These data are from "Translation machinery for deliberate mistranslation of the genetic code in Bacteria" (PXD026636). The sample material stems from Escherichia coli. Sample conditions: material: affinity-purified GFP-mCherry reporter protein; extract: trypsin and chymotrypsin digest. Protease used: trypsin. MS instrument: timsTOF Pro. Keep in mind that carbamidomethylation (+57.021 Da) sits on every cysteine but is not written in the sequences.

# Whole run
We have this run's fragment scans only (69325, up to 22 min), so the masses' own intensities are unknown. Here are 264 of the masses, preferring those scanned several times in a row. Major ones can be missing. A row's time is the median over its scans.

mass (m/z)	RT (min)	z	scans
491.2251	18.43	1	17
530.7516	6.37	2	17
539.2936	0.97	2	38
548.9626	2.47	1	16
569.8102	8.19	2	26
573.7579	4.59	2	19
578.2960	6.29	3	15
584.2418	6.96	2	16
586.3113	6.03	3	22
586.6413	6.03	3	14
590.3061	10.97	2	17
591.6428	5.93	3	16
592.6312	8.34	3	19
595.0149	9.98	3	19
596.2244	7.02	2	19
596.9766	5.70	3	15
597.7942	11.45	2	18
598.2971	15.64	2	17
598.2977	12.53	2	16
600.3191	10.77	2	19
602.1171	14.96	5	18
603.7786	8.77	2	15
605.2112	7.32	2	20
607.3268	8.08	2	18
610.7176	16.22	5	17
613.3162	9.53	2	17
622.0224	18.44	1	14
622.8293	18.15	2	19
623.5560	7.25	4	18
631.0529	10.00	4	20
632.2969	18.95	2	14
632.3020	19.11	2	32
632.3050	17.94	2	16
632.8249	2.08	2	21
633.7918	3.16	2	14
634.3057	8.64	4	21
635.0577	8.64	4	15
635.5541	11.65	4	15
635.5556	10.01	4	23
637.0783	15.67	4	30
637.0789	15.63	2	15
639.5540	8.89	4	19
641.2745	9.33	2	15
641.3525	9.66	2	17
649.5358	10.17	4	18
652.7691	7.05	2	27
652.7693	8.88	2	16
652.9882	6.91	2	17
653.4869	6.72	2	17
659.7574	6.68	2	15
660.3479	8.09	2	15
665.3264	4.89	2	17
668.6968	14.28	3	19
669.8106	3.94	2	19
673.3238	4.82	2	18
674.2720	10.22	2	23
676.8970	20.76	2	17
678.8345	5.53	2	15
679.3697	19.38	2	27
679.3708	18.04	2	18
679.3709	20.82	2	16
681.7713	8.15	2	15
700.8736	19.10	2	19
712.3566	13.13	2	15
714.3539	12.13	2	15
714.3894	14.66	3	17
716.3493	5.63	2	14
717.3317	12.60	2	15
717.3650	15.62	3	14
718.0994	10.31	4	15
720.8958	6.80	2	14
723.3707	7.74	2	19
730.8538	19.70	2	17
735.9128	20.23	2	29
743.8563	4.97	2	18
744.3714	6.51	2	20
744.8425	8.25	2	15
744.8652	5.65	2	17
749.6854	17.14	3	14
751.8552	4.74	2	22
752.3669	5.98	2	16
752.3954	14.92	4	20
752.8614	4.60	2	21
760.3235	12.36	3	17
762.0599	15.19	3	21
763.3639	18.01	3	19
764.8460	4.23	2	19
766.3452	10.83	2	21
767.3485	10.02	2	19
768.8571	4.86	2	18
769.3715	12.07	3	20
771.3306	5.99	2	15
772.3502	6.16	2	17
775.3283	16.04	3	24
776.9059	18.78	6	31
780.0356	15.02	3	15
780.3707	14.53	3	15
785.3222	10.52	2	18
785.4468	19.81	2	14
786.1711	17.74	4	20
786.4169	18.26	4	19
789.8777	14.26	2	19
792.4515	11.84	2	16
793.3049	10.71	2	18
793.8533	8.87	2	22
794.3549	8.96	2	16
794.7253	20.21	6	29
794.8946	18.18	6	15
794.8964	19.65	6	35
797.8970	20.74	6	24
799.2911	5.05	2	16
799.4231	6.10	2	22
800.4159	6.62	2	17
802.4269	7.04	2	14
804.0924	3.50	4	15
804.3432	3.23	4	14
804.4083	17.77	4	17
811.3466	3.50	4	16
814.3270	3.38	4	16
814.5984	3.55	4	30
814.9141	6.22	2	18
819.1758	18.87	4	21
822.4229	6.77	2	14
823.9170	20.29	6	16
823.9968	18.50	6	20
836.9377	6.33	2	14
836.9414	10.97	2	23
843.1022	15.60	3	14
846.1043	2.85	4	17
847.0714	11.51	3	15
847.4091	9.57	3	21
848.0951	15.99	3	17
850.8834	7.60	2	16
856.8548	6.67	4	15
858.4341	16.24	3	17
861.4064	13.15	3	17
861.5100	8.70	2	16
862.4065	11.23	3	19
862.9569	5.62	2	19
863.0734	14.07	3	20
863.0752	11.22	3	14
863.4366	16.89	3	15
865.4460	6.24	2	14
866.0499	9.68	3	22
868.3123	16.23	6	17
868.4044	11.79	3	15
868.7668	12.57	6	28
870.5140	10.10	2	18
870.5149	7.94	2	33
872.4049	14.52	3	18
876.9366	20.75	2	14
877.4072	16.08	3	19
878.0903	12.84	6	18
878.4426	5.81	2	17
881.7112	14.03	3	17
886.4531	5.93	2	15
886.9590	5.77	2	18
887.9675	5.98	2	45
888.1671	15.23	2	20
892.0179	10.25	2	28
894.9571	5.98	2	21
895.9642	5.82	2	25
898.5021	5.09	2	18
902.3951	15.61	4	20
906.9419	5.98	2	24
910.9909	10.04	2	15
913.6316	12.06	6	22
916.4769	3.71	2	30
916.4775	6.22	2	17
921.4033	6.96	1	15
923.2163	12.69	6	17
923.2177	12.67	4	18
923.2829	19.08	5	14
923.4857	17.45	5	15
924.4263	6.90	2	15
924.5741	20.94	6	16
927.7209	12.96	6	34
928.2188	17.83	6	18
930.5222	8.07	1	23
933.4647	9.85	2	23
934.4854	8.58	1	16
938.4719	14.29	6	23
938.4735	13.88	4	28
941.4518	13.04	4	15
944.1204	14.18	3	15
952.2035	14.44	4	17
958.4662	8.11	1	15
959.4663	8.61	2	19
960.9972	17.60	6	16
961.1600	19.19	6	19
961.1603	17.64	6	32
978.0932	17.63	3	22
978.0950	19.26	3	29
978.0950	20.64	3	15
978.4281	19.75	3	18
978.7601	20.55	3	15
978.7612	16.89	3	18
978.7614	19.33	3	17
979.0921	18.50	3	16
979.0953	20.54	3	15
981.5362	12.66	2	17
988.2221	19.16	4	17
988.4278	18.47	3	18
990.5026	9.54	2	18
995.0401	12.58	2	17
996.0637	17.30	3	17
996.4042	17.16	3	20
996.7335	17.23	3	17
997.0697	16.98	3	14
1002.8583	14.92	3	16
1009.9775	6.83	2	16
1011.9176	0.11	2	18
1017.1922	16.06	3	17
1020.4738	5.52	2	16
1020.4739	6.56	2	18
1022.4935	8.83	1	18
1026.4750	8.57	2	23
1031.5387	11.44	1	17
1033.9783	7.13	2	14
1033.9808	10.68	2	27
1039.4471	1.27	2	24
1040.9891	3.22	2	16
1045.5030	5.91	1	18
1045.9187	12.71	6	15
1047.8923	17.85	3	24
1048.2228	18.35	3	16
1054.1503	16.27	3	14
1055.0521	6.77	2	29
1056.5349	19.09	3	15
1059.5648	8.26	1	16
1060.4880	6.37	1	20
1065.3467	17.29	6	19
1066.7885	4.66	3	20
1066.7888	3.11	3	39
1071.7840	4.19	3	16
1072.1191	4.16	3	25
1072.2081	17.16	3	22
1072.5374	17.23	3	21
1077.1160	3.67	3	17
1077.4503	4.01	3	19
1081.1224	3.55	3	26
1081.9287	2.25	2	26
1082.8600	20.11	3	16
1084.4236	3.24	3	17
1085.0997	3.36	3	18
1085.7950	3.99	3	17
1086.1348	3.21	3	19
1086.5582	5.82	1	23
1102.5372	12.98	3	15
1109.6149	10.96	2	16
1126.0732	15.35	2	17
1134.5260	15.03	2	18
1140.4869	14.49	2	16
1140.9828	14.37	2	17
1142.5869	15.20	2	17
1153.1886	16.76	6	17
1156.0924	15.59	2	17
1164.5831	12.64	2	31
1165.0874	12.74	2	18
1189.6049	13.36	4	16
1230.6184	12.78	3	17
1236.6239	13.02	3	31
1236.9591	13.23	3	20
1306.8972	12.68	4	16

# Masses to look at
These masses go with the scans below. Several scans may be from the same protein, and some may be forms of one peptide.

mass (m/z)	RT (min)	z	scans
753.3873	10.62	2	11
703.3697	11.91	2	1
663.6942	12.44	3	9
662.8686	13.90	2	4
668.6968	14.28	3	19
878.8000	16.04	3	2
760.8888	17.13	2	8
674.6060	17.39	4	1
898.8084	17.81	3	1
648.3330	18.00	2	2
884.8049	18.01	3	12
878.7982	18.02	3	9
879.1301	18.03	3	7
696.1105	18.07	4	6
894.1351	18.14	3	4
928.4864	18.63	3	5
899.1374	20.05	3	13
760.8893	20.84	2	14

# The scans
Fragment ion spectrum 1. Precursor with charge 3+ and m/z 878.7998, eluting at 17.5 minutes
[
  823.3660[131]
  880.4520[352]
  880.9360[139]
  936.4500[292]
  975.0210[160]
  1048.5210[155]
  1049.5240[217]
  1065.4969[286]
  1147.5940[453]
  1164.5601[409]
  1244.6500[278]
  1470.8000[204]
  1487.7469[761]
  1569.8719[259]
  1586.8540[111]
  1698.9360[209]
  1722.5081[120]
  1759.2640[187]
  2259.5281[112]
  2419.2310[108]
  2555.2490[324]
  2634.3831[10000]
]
Candidate sequences:
  SKGEELFTGVVPILVELD[Dehydrated]GDVNGHK, long shot
  SKGEELFTGVVPILVELDGD[Dehydrated]VNGHK, long shot
Too few site-determining ions to place the modification firmly.
What each peak is for the first candidate:
823.3660,y8
936.4500,y9
1065.4969,y10
1164.5601,y11
1586.8540,y15
2419.2310,y23
1048.5210,b10
1147.5940,b11
1244.6500,b12
1470.8000,b14
1569.8719,b15
1698.9360,b16
975.0210,b19-NH3^2
2634.3831,p

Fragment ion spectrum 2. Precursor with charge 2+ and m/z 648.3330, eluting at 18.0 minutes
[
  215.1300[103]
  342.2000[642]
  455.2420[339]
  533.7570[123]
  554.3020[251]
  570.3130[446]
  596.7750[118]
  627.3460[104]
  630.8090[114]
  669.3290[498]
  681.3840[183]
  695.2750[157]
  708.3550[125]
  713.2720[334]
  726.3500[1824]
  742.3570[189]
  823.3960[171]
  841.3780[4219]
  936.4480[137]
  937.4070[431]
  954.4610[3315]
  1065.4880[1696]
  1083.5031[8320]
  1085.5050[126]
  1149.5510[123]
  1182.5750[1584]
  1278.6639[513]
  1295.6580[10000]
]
Candidate sequences:
  LVELDGDVNGHK, near certain
What each peak is:
554.3020,y5
669.3290,y6
726.3500,y7
841.3780,y8
954.4610,y9
1083.5031,y10
1182.5750,y11
342.2000,b3
570.3130,b5
742.3570,b7
1149.5510,b11
936.4480,y9-H2O
1065.4880,y10-H2O
1295.6580,p

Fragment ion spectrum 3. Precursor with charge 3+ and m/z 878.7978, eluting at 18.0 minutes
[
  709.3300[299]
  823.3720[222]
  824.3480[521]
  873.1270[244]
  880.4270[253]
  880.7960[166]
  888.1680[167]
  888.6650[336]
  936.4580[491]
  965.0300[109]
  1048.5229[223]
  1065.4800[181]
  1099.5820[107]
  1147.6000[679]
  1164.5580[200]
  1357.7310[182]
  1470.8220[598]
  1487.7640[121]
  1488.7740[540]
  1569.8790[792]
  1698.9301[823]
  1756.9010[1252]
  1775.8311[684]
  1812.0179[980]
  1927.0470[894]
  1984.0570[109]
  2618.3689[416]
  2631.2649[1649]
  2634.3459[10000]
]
Candidate sequences:
  SKGEELFTGVVPILVELD[Dehydrated]GDVNGHK, long shot
  SKGEELFTGVVPILVELDGD[Dehydrated]VNGHK, long shot
Too few site-determining ions to place the modification firmly.
What each peak is for the first candidate:
823.3720,y8
936.4580,y9
1065.4800,y10
1164.5580,y11
1487.7640,y14
1048.5229,b10
1147.6000,b11
1357.7310,b13
1470.8220,b14
1569.8790,b15
1698.9301,b16
1812.0179,b17
709.3300,y7-NH3
873.1270,p-NH3^3

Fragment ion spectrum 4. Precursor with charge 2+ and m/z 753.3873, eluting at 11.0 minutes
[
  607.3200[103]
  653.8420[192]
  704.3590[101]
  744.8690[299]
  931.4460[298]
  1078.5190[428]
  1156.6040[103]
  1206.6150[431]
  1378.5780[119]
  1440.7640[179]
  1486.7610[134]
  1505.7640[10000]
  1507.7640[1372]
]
Candidate sequences:
  AEVKFEGDT[Formyl]LVNR, long shot
What each peak is:
931.4460,y8
1078.5190,y9
1206.6150,y10
704.3590,b6
744.8690,p-NH3^2
1505.7640,p

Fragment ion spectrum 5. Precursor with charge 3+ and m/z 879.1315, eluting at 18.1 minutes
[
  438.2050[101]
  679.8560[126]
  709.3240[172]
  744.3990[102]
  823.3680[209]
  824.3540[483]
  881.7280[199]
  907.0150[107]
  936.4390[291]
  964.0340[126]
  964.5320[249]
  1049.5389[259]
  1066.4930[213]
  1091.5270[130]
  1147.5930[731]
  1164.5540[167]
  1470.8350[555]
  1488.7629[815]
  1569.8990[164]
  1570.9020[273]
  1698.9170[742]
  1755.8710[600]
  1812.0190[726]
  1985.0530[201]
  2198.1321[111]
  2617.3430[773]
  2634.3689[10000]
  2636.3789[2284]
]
Candidate sequences:
  SKGEELFTGVVPILVELDGDVN[Ammonia-loss]GHK, long shot
What each peak is:
438.2050,y4
709.3240,y7
824.3540,y8
1066.4930,y10
1488.7629,y14
1147.5930,b11
1470.8350,b14
1569.8990,b15
1698.9170,b16
1812.0190,b17
964.0340,b18^2
2198.1321,b21
964.5320,b18^2 isotope
1570.9020,b15 isotope

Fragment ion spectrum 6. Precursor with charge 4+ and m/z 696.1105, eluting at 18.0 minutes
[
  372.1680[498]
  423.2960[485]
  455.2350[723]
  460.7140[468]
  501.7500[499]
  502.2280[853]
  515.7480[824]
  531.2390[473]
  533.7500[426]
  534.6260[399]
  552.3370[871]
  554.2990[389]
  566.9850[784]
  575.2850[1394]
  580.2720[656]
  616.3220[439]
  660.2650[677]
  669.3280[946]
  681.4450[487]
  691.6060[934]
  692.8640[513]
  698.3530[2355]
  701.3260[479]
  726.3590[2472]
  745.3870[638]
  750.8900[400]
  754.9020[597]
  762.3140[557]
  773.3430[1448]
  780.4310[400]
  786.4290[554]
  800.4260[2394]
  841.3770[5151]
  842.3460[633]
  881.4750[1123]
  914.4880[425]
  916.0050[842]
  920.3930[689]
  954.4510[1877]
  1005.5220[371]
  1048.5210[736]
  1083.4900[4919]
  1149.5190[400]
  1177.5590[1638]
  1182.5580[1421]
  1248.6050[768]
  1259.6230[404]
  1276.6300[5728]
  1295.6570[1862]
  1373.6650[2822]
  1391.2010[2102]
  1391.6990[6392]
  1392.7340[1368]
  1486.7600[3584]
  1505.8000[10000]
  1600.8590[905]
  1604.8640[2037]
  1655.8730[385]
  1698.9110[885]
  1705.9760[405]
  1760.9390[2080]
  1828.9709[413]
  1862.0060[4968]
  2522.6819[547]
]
Against scan 2, this peptide measures about 1485.76 Da heavier. The peaks in common include scan 2's y5, y6, y7, y8, y9, y10 and y11.
Candidate sequences:
  M[Oxidation]S[Dehydrated]KGEELFTGVVPILVELDGDVNGHK, likely
  M[Oxidation]SKGE[Dehydrated]ELFTGVVPILVELDGDVNGHK, long shot
  M[Oxidation]SKGEE[Dehydrated]LFTGVVPILVELDGDVNGHK, long shot
Too few site-determining ions to place the modification firmly.
What each peak is for the first candidate:
455.2350,y4
554.2990,y5
669.3280,y6
726.3590,y7
841.3770,y8
954.4510,y9
1083.4900,y10
1182.5580,y11
1295.6570,y12
1505.8000,y14
1604.8640,y15
1760.9390,y17
1862.0060,y18
660.2650,b6
773.3430,b7
460.7140,b8^2
1177.5590,b11
1276.6300,b12
1373.6650,b13
1486.7600,b14
800.4260,b15^2
1698.9110,b16
914.4880,b17^2
533.7500,y10-NH3^2
1391.6990,y13-NH3
502.2280,b9-H2O^2
531.2390,b10-NH3^2
580.2720,b11-H2O^2
1048.5210,b20-NH3^2
691.6060,p-H2O^4
1391.2010,p^2
423.2960,int VPIL
552.3370,int PILVE

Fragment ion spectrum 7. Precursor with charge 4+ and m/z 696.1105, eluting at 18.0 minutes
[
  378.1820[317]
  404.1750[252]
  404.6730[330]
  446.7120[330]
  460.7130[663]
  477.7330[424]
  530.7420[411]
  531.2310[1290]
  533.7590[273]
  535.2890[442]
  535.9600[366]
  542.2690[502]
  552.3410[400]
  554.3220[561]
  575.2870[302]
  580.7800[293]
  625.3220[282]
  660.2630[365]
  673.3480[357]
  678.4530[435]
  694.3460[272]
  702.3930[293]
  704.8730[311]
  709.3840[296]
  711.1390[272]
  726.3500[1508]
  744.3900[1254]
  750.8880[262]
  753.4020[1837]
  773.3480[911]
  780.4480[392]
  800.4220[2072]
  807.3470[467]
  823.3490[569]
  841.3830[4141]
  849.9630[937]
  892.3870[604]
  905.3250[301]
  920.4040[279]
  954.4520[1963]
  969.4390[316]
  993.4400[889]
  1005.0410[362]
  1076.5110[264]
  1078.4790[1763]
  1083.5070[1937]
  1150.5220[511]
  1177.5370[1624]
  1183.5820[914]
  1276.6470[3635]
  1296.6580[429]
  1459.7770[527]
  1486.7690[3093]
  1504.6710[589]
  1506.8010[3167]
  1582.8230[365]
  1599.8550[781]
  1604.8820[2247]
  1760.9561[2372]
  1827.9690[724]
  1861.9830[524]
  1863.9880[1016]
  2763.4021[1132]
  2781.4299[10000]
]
Relative to scan 2, the neutral mass is about 1485.76 Da heavier. Shared peaks include scan 2's y7, y8, y9 and y10. Shifted by that mass: that scan's b3 to 1827.9690 (b17 here).
Candidate sequences:
  M[Oxidation]S[Dehydrated]KGEELFTGVVPILVELDGDVNGHK, likely
  M[Oxidation]SKGE[Dehydrated]ELFTGVVPILVELDGDVNGHK, long shot
Too few site-determining ions to place the modification firmly.
What each peak is for the first candidate:
726.3500,y7
841.3830,y8
954.4520,y9
477.7330,y9^2
1083.5070,y10
704.8730,y13^2
753.4020,y14^2
1604.8820,y15
1760.9561,y17
1861.9830,y18
1005.0410,y19^2
531.2310,b5
660.2630,b6
773.3480,b7
920.4040,b8
460.7130,b8^2
1078.4790,b10
1177.5370,b11
1276.6470,b12
1486.7690,b14
1599.8550,b15
800.4220,b15^2
849.9630,b16^2
1827.9690,b17
744.3900,y14-H2O^2
530.7420,b10-H2O^2
1582.8230,b15-NH3
2781.4299,p
552.3410,int PILVE

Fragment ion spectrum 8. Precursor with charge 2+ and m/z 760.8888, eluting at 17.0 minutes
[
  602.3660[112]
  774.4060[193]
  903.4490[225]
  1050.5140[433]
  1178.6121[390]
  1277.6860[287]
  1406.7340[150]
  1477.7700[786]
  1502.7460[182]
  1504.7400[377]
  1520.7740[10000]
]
Candidate sequences:
  [Carbamyl]-AEVKFEGDTLVNR, toss-up
What each peak is:
602.3660,y5
774.4060,y7
903.4490,y8
1050.5140,y9
1178.6121,y10
1277.6860,y11
1406.7340,y12
1520.7740,p

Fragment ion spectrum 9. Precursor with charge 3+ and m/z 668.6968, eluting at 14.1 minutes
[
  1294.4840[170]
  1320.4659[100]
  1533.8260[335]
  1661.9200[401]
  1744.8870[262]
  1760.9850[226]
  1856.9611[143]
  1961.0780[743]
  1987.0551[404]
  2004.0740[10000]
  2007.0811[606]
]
Candidate sequences:
  [Carbamyl]-AEVKFEGDTLVNRIELK, long shot
What each peak is:
1533.8260,y13
1661.9200,y14
1760.9850,y15
1744.8870,b15
2004.0740,p

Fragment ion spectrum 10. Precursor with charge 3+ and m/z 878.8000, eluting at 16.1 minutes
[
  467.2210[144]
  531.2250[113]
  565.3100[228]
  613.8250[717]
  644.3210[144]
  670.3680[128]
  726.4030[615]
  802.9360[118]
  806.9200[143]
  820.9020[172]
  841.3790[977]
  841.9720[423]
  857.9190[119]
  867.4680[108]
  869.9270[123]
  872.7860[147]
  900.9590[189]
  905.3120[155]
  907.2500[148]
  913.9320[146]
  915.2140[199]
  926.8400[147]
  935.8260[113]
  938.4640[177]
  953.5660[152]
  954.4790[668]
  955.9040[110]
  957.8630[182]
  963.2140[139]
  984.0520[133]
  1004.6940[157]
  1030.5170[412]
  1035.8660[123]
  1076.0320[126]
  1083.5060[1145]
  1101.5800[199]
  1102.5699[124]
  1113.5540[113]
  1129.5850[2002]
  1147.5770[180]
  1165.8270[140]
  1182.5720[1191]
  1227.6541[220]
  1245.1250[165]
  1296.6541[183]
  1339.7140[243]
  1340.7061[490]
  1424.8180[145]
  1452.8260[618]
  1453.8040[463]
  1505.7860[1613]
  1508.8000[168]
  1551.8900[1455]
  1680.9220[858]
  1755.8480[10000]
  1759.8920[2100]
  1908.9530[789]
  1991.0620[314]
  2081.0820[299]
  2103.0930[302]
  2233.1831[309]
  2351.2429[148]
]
Against scan 2, this peptide measures about 1338.73 Da heavier. Shared peaks include scan 2's y8, y9, y10 and y11. Shifted by that mass: that scan's b3 to 1680.9220 (b16 here), b7 to 2081.0820 (b20 here).
Candidate sequences:
  SKGEELFT[Dehydrated]GVVPILVELDGDVNGHK, likely
What each peak is:
841.3790,y8
954.4790,y9
1083.5060,y10
1182.5720,y11
1505.7860,y14
802.9360,y15^2
1991.0620,y19
2233.1831,y21
644.3210,b6
1030.5170,b10
1129.5850,b11
613.8250,b12^2
1339.7140,b13
670.3680,b13^2
1452.8260,b14
1551.8900,b15
1680.9220,b16
2081.0820,b20
2351.2429,b23
1424.8180,a14
872.7860,p-H2O^3

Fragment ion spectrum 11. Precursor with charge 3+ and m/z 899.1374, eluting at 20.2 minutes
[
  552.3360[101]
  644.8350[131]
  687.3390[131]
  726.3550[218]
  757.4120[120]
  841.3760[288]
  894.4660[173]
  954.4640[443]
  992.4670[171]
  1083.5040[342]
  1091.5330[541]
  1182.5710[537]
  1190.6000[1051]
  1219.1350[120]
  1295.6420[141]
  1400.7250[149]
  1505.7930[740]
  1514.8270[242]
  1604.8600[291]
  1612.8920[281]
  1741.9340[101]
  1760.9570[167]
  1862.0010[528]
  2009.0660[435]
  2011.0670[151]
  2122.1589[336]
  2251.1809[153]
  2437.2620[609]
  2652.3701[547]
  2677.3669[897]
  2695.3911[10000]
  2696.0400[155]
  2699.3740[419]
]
Against scan 2, the neutral mass is about 1399.74 Da heavier. Shared peaks include that scan's y7, y8, y9, y10 and y11. Shifted by that mass: that scan's b3 to 1741.9340 (b16 here).
Candidate sequences:
  [Carbamyl]-SKGEELFTGVVPILVELDGDVNGHK, very likely
What each peak is:
726.3550,y7
841.3760,y8
954.4640,y9
1083.5040,y10
1182.5710,y11
1295.6420,y12
1505.7930,y14
1604.8600,y15
1760.9570,y17
1862.0010,y18
2009.0660,y19
2122.1589,y20
2251.1809,y21
2437.2620,y23
1219.1350,y23^2
687.3390,b6
992.4670,b9
1091.5330,b10
1190.6000,b11
1400.7250,b13
757.4120,b14^2
1612.8920,b15
1741.9340,b16
2695.3911,p
552.3360,int PILVE

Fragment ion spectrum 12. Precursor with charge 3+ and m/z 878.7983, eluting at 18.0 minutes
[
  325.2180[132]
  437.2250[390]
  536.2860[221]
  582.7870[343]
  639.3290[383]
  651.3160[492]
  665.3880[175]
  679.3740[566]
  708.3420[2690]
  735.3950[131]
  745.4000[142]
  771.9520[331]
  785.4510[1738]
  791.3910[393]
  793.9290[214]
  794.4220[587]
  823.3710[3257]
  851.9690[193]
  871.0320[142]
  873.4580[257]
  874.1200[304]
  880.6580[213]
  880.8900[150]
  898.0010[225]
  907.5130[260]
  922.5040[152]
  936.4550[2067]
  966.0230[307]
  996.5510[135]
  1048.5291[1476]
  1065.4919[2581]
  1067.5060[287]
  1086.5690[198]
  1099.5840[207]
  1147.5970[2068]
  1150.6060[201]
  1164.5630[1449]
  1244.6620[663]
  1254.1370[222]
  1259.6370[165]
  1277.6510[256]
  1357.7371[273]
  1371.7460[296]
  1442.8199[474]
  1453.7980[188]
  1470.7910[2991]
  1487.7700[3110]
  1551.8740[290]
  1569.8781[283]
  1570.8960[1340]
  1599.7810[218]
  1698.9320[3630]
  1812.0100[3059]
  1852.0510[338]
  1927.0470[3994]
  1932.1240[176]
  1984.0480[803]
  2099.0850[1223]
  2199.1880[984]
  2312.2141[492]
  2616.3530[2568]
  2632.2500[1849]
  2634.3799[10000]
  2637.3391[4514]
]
Candidate sequences: no confident match

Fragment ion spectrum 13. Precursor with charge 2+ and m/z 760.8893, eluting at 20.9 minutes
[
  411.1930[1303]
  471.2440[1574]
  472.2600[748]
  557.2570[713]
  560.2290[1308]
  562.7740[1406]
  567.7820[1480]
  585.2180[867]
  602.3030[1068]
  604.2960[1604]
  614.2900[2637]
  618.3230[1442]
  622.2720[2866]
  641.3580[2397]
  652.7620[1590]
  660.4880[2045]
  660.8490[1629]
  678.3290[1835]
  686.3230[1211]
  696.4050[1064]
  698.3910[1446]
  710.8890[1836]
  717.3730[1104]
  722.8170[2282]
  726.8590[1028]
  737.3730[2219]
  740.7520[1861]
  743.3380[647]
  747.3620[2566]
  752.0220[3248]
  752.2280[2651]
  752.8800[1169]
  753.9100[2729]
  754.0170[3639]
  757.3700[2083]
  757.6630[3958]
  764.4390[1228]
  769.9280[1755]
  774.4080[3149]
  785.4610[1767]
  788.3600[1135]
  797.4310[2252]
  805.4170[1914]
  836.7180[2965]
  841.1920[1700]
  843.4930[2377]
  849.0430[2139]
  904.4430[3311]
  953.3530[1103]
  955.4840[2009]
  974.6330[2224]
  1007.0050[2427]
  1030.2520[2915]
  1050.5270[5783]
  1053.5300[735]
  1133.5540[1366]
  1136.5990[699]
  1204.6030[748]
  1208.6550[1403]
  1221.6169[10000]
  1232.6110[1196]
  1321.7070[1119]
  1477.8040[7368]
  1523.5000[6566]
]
Candidate sequences:
  AEVK[Carbamyl]FEGDTLVNR, very likely
What each peak is:
774.4080,y7
1050.5270,y9
1221.6169,y10
660.8490,y11^2
618.3230,b5
747.3620,b6
1133.5540,b10
1232.6110,b11
1204.6030,y10-NH3
602.3030,y10-H2O^2

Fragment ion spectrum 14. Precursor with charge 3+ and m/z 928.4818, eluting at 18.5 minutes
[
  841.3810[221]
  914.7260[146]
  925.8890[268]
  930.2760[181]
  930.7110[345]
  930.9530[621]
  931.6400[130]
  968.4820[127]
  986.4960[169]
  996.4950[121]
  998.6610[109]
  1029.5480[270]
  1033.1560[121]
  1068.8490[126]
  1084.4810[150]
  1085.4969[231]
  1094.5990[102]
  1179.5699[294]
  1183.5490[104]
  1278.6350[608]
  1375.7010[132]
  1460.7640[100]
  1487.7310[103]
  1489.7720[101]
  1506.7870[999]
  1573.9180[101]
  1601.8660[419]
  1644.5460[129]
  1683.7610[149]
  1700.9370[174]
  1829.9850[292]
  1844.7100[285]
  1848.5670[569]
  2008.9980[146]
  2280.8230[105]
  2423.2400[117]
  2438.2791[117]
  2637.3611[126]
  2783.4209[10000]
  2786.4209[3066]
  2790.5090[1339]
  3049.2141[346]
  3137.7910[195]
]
Relative to scan 2, the neutral mass is about 1487.77 Da heavier. Shared peaks include scan 2's y8. Shifted by that mass: scan 2's b3 to 1829.9850 (b17 here), b11 to 2637.3611 (b25 here).
Candidate sequences:
  MSKGEELFTGVVPILVELDGDVNGHK, very likely
What each peak is:
841.3810,y8
1179.5699,b11
1278.6350,b12
1375.7010,b13
1601.8660,b15
1700.9370,b16
1829.9850,b17
1029.5480,b19^2
2637.3611,b25
2783.4209,p

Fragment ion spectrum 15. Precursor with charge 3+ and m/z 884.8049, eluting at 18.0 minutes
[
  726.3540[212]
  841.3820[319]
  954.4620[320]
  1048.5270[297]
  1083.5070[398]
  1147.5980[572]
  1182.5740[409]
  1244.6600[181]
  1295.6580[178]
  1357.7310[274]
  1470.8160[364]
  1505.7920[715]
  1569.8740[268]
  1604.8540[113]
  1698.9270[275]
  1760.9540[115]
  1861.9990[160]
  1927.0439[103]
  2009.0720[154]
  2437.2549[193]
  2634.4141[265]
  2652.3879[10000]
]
Against scan 11, the neutral mass is about 43.00 Da lighter. Shared peaks include scan 11's y11, y12, y14, y15, y17, y18, y19 and y23. Moved by the same mass: scan 11's b10 to 1048.5270, b11 to 1147.5980, b13 to 1357.7310, b15 to 1569.8740, b16 to 1698.9270.
Candidate sequences:
  SKGEELFTGVVPILVELDGDVNGHK, near certain
What each peak is:
726.3540,y7
841.3820,y8
954.4620,y9
1083.5070,y10
1182.5740,y11
1295.6580,y12
1505.7920,y14
1604.8540,y15
1760.9540,y17
1861.9990,y18
2009.0720,y19
2437.2549,y23
1048.5270,b10
1147.5980,b11
1244.6600,b12
1357.7310,b13
1470.8160,b14
1569.8740,b15
1698.9270,b16
1927.0439,b18
2652.3879,p

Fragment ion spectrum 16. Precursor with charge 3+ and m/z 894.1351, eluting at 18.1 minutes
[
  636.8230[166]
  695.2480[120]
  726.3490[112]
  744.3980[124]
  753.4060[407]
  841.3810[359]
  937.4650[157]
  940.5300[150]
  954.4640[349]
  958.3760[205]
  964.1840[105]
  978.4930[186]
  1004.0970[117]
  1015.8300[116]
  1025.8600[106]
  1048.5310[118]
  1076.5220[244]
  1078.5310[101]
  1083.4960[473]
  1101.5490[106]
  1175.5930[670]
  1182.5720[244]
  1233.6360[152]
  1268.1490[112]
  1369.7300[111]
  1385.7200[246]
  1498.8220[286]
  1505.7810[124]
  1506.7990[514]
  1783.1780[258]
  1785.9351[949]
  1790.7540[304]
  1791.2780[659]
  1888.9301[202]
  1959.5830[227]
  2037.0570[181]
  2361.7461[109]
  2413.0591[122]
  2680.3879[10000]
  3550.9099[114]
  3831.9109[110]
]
Candidate sequences:
  SKGEELFT[Formyl]GVVPILVELDGDVNGHK, long shot
  S[Formyl]KGEELFTGVVPILVELDGDVNGHK, long shot
Too few site-determining ions to place the modification firmly.
What each peak is for the first candidate:
726.3490,y7
841.3810,y8
954.4640,y9
1083.4960,y10
1182.5720,y11
1505.7810,y14
753.4060,y14^2
2037.0570,y19
1076.5220,b10
1175.5930,b11
636.8230,b12^2
1385.7200,b13
1498.8220,b14
744.3980,y14-H2O^2
1048.5310,a10
2680.3879,p

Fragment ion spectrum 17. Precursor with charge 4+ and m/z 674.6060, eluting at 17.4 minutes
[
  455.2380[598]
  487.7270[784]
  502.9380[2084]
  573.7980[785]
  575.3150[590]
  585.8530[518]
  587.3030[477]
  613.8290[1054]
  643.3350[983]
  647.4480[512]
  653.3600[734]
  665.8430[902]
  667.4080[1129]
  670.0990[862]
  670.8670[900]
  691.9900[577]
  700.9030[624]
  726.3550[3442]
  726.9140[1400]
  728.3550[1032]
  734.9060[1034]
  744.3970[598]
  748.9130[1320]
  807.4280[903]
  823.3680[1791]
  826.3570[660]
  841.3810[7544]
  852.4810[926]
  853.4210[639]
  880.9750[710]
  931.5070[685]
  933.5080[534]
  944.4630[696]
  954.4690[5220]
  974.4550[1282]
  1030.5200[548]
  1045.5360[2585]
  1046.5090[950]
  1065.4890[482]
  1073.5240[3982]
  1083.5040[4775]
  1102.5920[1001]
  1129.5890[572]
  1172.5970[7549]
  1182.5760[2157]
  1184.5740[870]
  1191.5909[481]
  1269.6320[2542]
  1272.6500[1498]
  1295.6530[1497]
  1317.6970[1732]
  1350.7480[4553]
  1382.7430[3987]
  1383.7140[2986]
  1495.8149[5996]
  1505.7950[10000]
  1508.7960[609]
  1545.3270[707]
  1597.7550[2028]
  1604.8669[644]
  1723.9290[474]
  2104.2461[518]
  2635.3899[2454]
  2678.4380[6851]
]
Same neutral mass as scan 11, at another charge, but 3 min earlier. A modification may sit on another residue here, which would move the fragments between the two sites. Shared peaks include that scan's y7, y8, y9, y10, y11, y12, y14 and y15.
Candidate sequences:
  SK[Carbamyl]GEELFTGVVPILVELDGDVNGHK, likely
  [Carbamyl]-SKGEELFTGVVPILVELDGDVNGHK, long shot
Too few site-determining ions to place the modification firmly.
What each peak is for the first candidate:
455.2380,y4
726.3550,y7
841.3810,y8
954.4690,y9
1083.5040,y10
1182.5760,y11
1295.6530,y12
1505.7950,y14
1604.8669,y15
852.4810,y16^2
880.9750,y17^2
931.5070,y18^2
823.3680,y8-H2O
1065.4890,y10-H2O
744.3970,y14-H2O^2
974.4550,b9-H2O
487.7270,b9-H2O^2
1073.5240,b10-H2O
1172.5970,b11-H2O
587.3030,b11-NH3^2
1269.6320,b12-H2O
1382.7430,b13-H2O
1383.7140,b13-NH3
1495.8149,b14-H2O
748.9130,b14-NH3^2
1723.9290,b16-H2O
670.0990,p-H2O^4

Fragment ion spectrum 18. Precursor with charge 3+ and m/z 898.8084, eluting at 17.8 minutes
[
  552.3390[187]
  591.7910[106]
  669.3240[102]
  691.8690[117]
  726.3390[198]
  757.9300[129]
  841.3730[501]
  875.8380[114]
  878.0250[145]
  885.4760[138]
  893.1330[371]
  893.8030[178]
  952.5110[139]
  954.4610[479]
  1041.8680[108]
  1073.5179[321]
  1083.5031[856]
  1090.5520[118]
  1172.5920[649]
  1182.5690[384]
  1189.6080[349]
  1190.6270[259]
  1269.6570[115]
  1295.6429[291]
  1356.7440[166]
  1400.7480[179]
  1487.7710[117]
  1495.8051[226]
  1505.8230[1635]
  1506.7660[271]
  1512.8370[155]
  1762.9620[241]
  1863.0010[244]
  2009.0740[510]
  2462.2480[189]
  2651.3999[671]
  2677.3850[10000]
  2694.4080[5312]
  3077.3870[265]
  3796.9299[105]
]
Against scan 15, this peptide measures about 42.01 Da heavier. Shared peaks include that scan's y7, y8, y9, y10, y11, y12, y14 and y19. Moved by the same mass: that scan's b10 to 1090.5520, b11 to 1189.6080, b14 to 1512.8370.
Candidate sequences:
  [Acetyl]-SKGEELFTGVVPILVELDGDVNGHK, very likely
What each peak is:
669.3240,y6
726.3390,y7
841.3730,y8
954.4610,y9
1083.5031,y10
1182.5690,y11
591.7910,y11^2
1295.6429,y12
1505.8230,y14
2009.0740,y19
1190.6270,y22^2
1090.5520,b10
1189.6080,b11
1512.8370,b14
1487.7710,y14-H2O
1073.5179,b10-NH3
1172.5920,b11-NH3
1269.6570,b12-NH3
691.8690,b13-NH3^2
1495.8051,b14-NH3
893.1330,p-NH3^3
2694.4080,p
552.3390,int PILVE

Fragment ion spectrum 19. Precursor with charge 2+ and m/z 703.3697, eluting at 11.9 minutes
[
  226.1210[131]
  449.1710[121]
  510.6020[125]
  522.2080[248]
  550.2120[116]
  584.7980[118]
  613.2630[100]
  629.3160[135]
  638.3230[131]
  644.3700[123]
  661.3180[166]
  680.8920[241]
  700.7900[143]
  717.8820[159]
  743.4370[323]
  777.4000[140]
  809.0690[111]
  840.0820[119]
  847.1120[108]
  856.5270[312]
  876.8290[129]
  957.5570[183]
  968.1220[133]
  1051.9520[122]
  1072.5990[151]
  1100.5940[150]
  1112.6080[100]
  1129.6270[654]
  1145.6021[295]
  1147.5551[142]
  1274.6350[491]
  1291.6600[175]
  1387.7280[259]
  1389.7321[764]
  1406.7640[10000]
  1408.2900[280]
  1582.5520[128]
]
Candidate sequences:
  FEGDTLVNRIEL, near certain
What each peak is:
644.3700,y5
743.4370,y6
856.5270,y7
957.5570,y8
1072.5990,y9
1129.6270,y10
449.1710,b4
550.2120,b5
1145.6021,b10
1274.6350,b11
1112.6080,y10-NH3
629.3160,b11-NH3^2

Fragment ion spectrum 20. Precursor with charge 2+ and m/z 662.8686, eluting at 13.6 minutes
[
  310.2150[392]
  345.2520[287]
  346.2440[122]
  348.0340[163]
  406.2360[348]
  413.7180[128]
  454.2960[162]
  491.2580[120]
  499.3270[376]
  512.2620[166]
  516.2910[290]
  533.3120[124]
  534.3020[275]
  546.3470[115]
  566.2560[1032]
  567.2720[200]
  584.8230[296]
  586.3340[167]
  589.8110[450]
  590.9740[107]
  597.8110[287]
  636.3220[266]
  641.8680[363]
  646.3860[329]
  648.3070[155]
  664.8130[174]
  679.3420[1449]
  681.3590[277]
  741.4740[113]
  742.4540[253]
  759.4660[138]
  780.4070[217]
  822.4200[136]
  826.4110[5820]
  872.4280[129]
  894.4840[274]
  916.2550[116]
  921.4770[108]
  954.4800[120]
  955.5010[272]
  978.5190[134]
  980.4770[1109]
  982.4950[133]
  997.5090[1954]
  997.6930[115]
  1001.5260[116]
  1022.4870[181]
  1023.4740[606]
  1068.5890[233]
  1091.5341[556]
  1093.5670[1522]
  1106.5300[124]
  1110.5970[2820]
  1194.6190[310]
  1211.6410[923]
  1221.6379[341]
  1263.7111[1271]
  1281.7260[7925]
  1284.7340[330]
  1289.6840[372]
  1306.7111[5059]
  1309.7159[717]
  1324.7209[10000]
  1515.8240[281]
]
Candidate sequences:
  LTLK[Carbamyl]FICTTGK, very likely
What each peak is:
406.2360,y4
566.2560,y5
679.3420,y6
826.4110,y7
413.7180,y7^2
997.5090,y8
1110.5970,y9
1211.6410,y10
499.3270,b4
646.3860,b5
759.4660,b6
589.8110,b10^2
980.4770,y8-NH3
1093.5670,y9-NH3
1194.6190,y10-NH3
597.8110,y10-NH3^2
310.2150,b3-H2O
741.4740,b6-H2O
742.4540,b6-NH3
1324.7209,p

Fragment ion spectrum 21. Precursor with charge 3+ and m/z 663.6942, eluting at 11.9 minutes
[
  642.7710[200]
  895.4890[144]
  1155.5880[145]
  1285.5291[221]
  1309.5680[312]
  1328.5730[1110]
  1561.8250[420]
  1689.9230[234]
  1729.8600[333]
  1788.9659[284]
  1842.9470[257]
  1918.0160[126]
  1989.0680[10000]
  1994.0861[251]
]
Candidate sequences:
  AEVKFEGDT[Formyl]LVNRIELK, long shot
What each peak is:
1561.8250,y13
1689.9230,y14
1788.9659,y15
1918.0160,y16
1729.8600,b15
1842.9470,b16

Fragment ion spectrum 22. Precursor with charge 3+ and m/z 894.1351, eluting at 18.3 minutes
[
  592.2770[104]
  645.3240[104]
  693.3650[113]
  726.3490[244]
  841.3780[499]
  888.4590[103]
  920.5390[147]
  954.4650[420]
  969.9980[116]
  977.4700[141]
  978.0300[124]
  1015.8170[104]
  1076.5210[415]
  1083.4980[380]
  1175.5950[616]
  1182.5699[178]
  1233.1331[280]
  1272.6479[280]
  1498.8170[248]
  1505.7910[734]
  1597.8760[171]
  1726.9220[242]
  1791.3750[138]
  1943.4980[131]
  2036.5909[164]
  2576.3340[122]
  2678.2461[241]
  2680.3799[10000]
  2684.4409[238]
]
Candidate sequences:
  SKGEELFT[Formyl]GVVPILVELDGDVNGHK, long shot
  S[Formyl]KGEELFTGVVPILVELDGDVNGHK, long shot
Too few site-determining ions to place the modification firmly.
What each peak is for the first candidate:
726.3490,y7
841.3780,y8
954.4650,y9
1083.4980,y10
1182.5699,y11
1505.7910,y14
1233.1331,y23^2
977.4700,b9
1076.5210,b10
1175.5950,b11
1272.6479,b12
693.3650,b13^2
1498.8170,b14
1597.8760,b15
1726.9220,b16
978.0300,b18^2
2576.3340,y24-NH3
888.4590,p-NH3^3
2680.3799,p

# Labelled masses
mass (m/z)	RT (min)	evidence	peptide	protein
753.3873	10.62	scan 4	AEVKFEGDT[Formyl]LVNR (only a guess)	GFP, if the peptide is right
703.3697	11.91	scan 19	FEGDTLVNRIEL	GFP
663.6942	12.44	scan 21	AEVKFEGDT[Formyl]LVNRIELK (only a guess)	GFP, if the peptide is right
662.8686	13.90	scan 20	LTLK[Carbamyl]FICTTGK	GFP
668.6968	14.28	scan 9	[Carbamyl]-AEVKFEGDTLVNRIELK (only a guess)	GFP, if the peptide is right
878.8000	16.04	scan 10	SKGEELFT[Dehydrated]GVVPILVELDGDVNGHK (uncertain)	GFP, if the peptide is right
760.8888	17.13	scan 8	[Carbamyl]-AEVKFEGDTLVNR (only a guess)	GFP, if the peptide is right
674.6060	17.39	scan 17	SK[Carbamyl]GEELFTGVVPILVELDGDVNGHK (uncertain)	GFP, if the peptide is right
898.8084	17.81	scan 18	[Acetyl]-SKGEELFTGVVPILVELDGDVNGHK	GFP
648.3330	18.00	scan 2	LVELDGDVNGHK	GFP
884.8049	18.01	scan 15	SKGEELFTGVVPILVELDGDVNGHK	GFP
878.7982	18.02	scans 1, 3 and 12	SKGEELFTGVVPILVELD[Dehydrated]GDVNGHK (only a guess)	GFP, if the peptide is right
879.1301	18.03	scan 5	SKGEELFTGVVPILVELDGDVN[Ammonia-loss]GHK (only a guess)	GFP, if the peptide is right
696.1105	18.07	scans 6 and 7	M[Oxidation]S[Dehydrated]KGEELFTGVVPILVELDGDVNGHK (site uncertain)	GFP
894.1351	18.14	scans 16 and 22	SKGEELFT[Formyl]GVVPILVELDGDVNGHK (only a guess)	GFP, if the peptide is right
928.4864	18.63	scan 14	MSKGEELFTGVVPILVELDGDVNGHK	GFP
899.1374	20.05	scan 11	[Carbamyl]-SKGEELFTGVVPILVELDGDVNGHK	GFP
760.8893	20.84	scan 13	AEVK[Carbamyl]FEGDTLVNR	GFP

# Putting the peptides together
- Scans 2, 6, 7, 11, 13, 14, 15, 18, 19 and 20: 6 peptides of Green fluorescent protein (GFP, P42212, Aequorea victoria). These scans cover residues 1-26, 42-52 and 110-125 of its 238 residues. Scans 1, 3, 4, 5, 8, 9, 10, 16, 17, 21 and 22 may belong here too.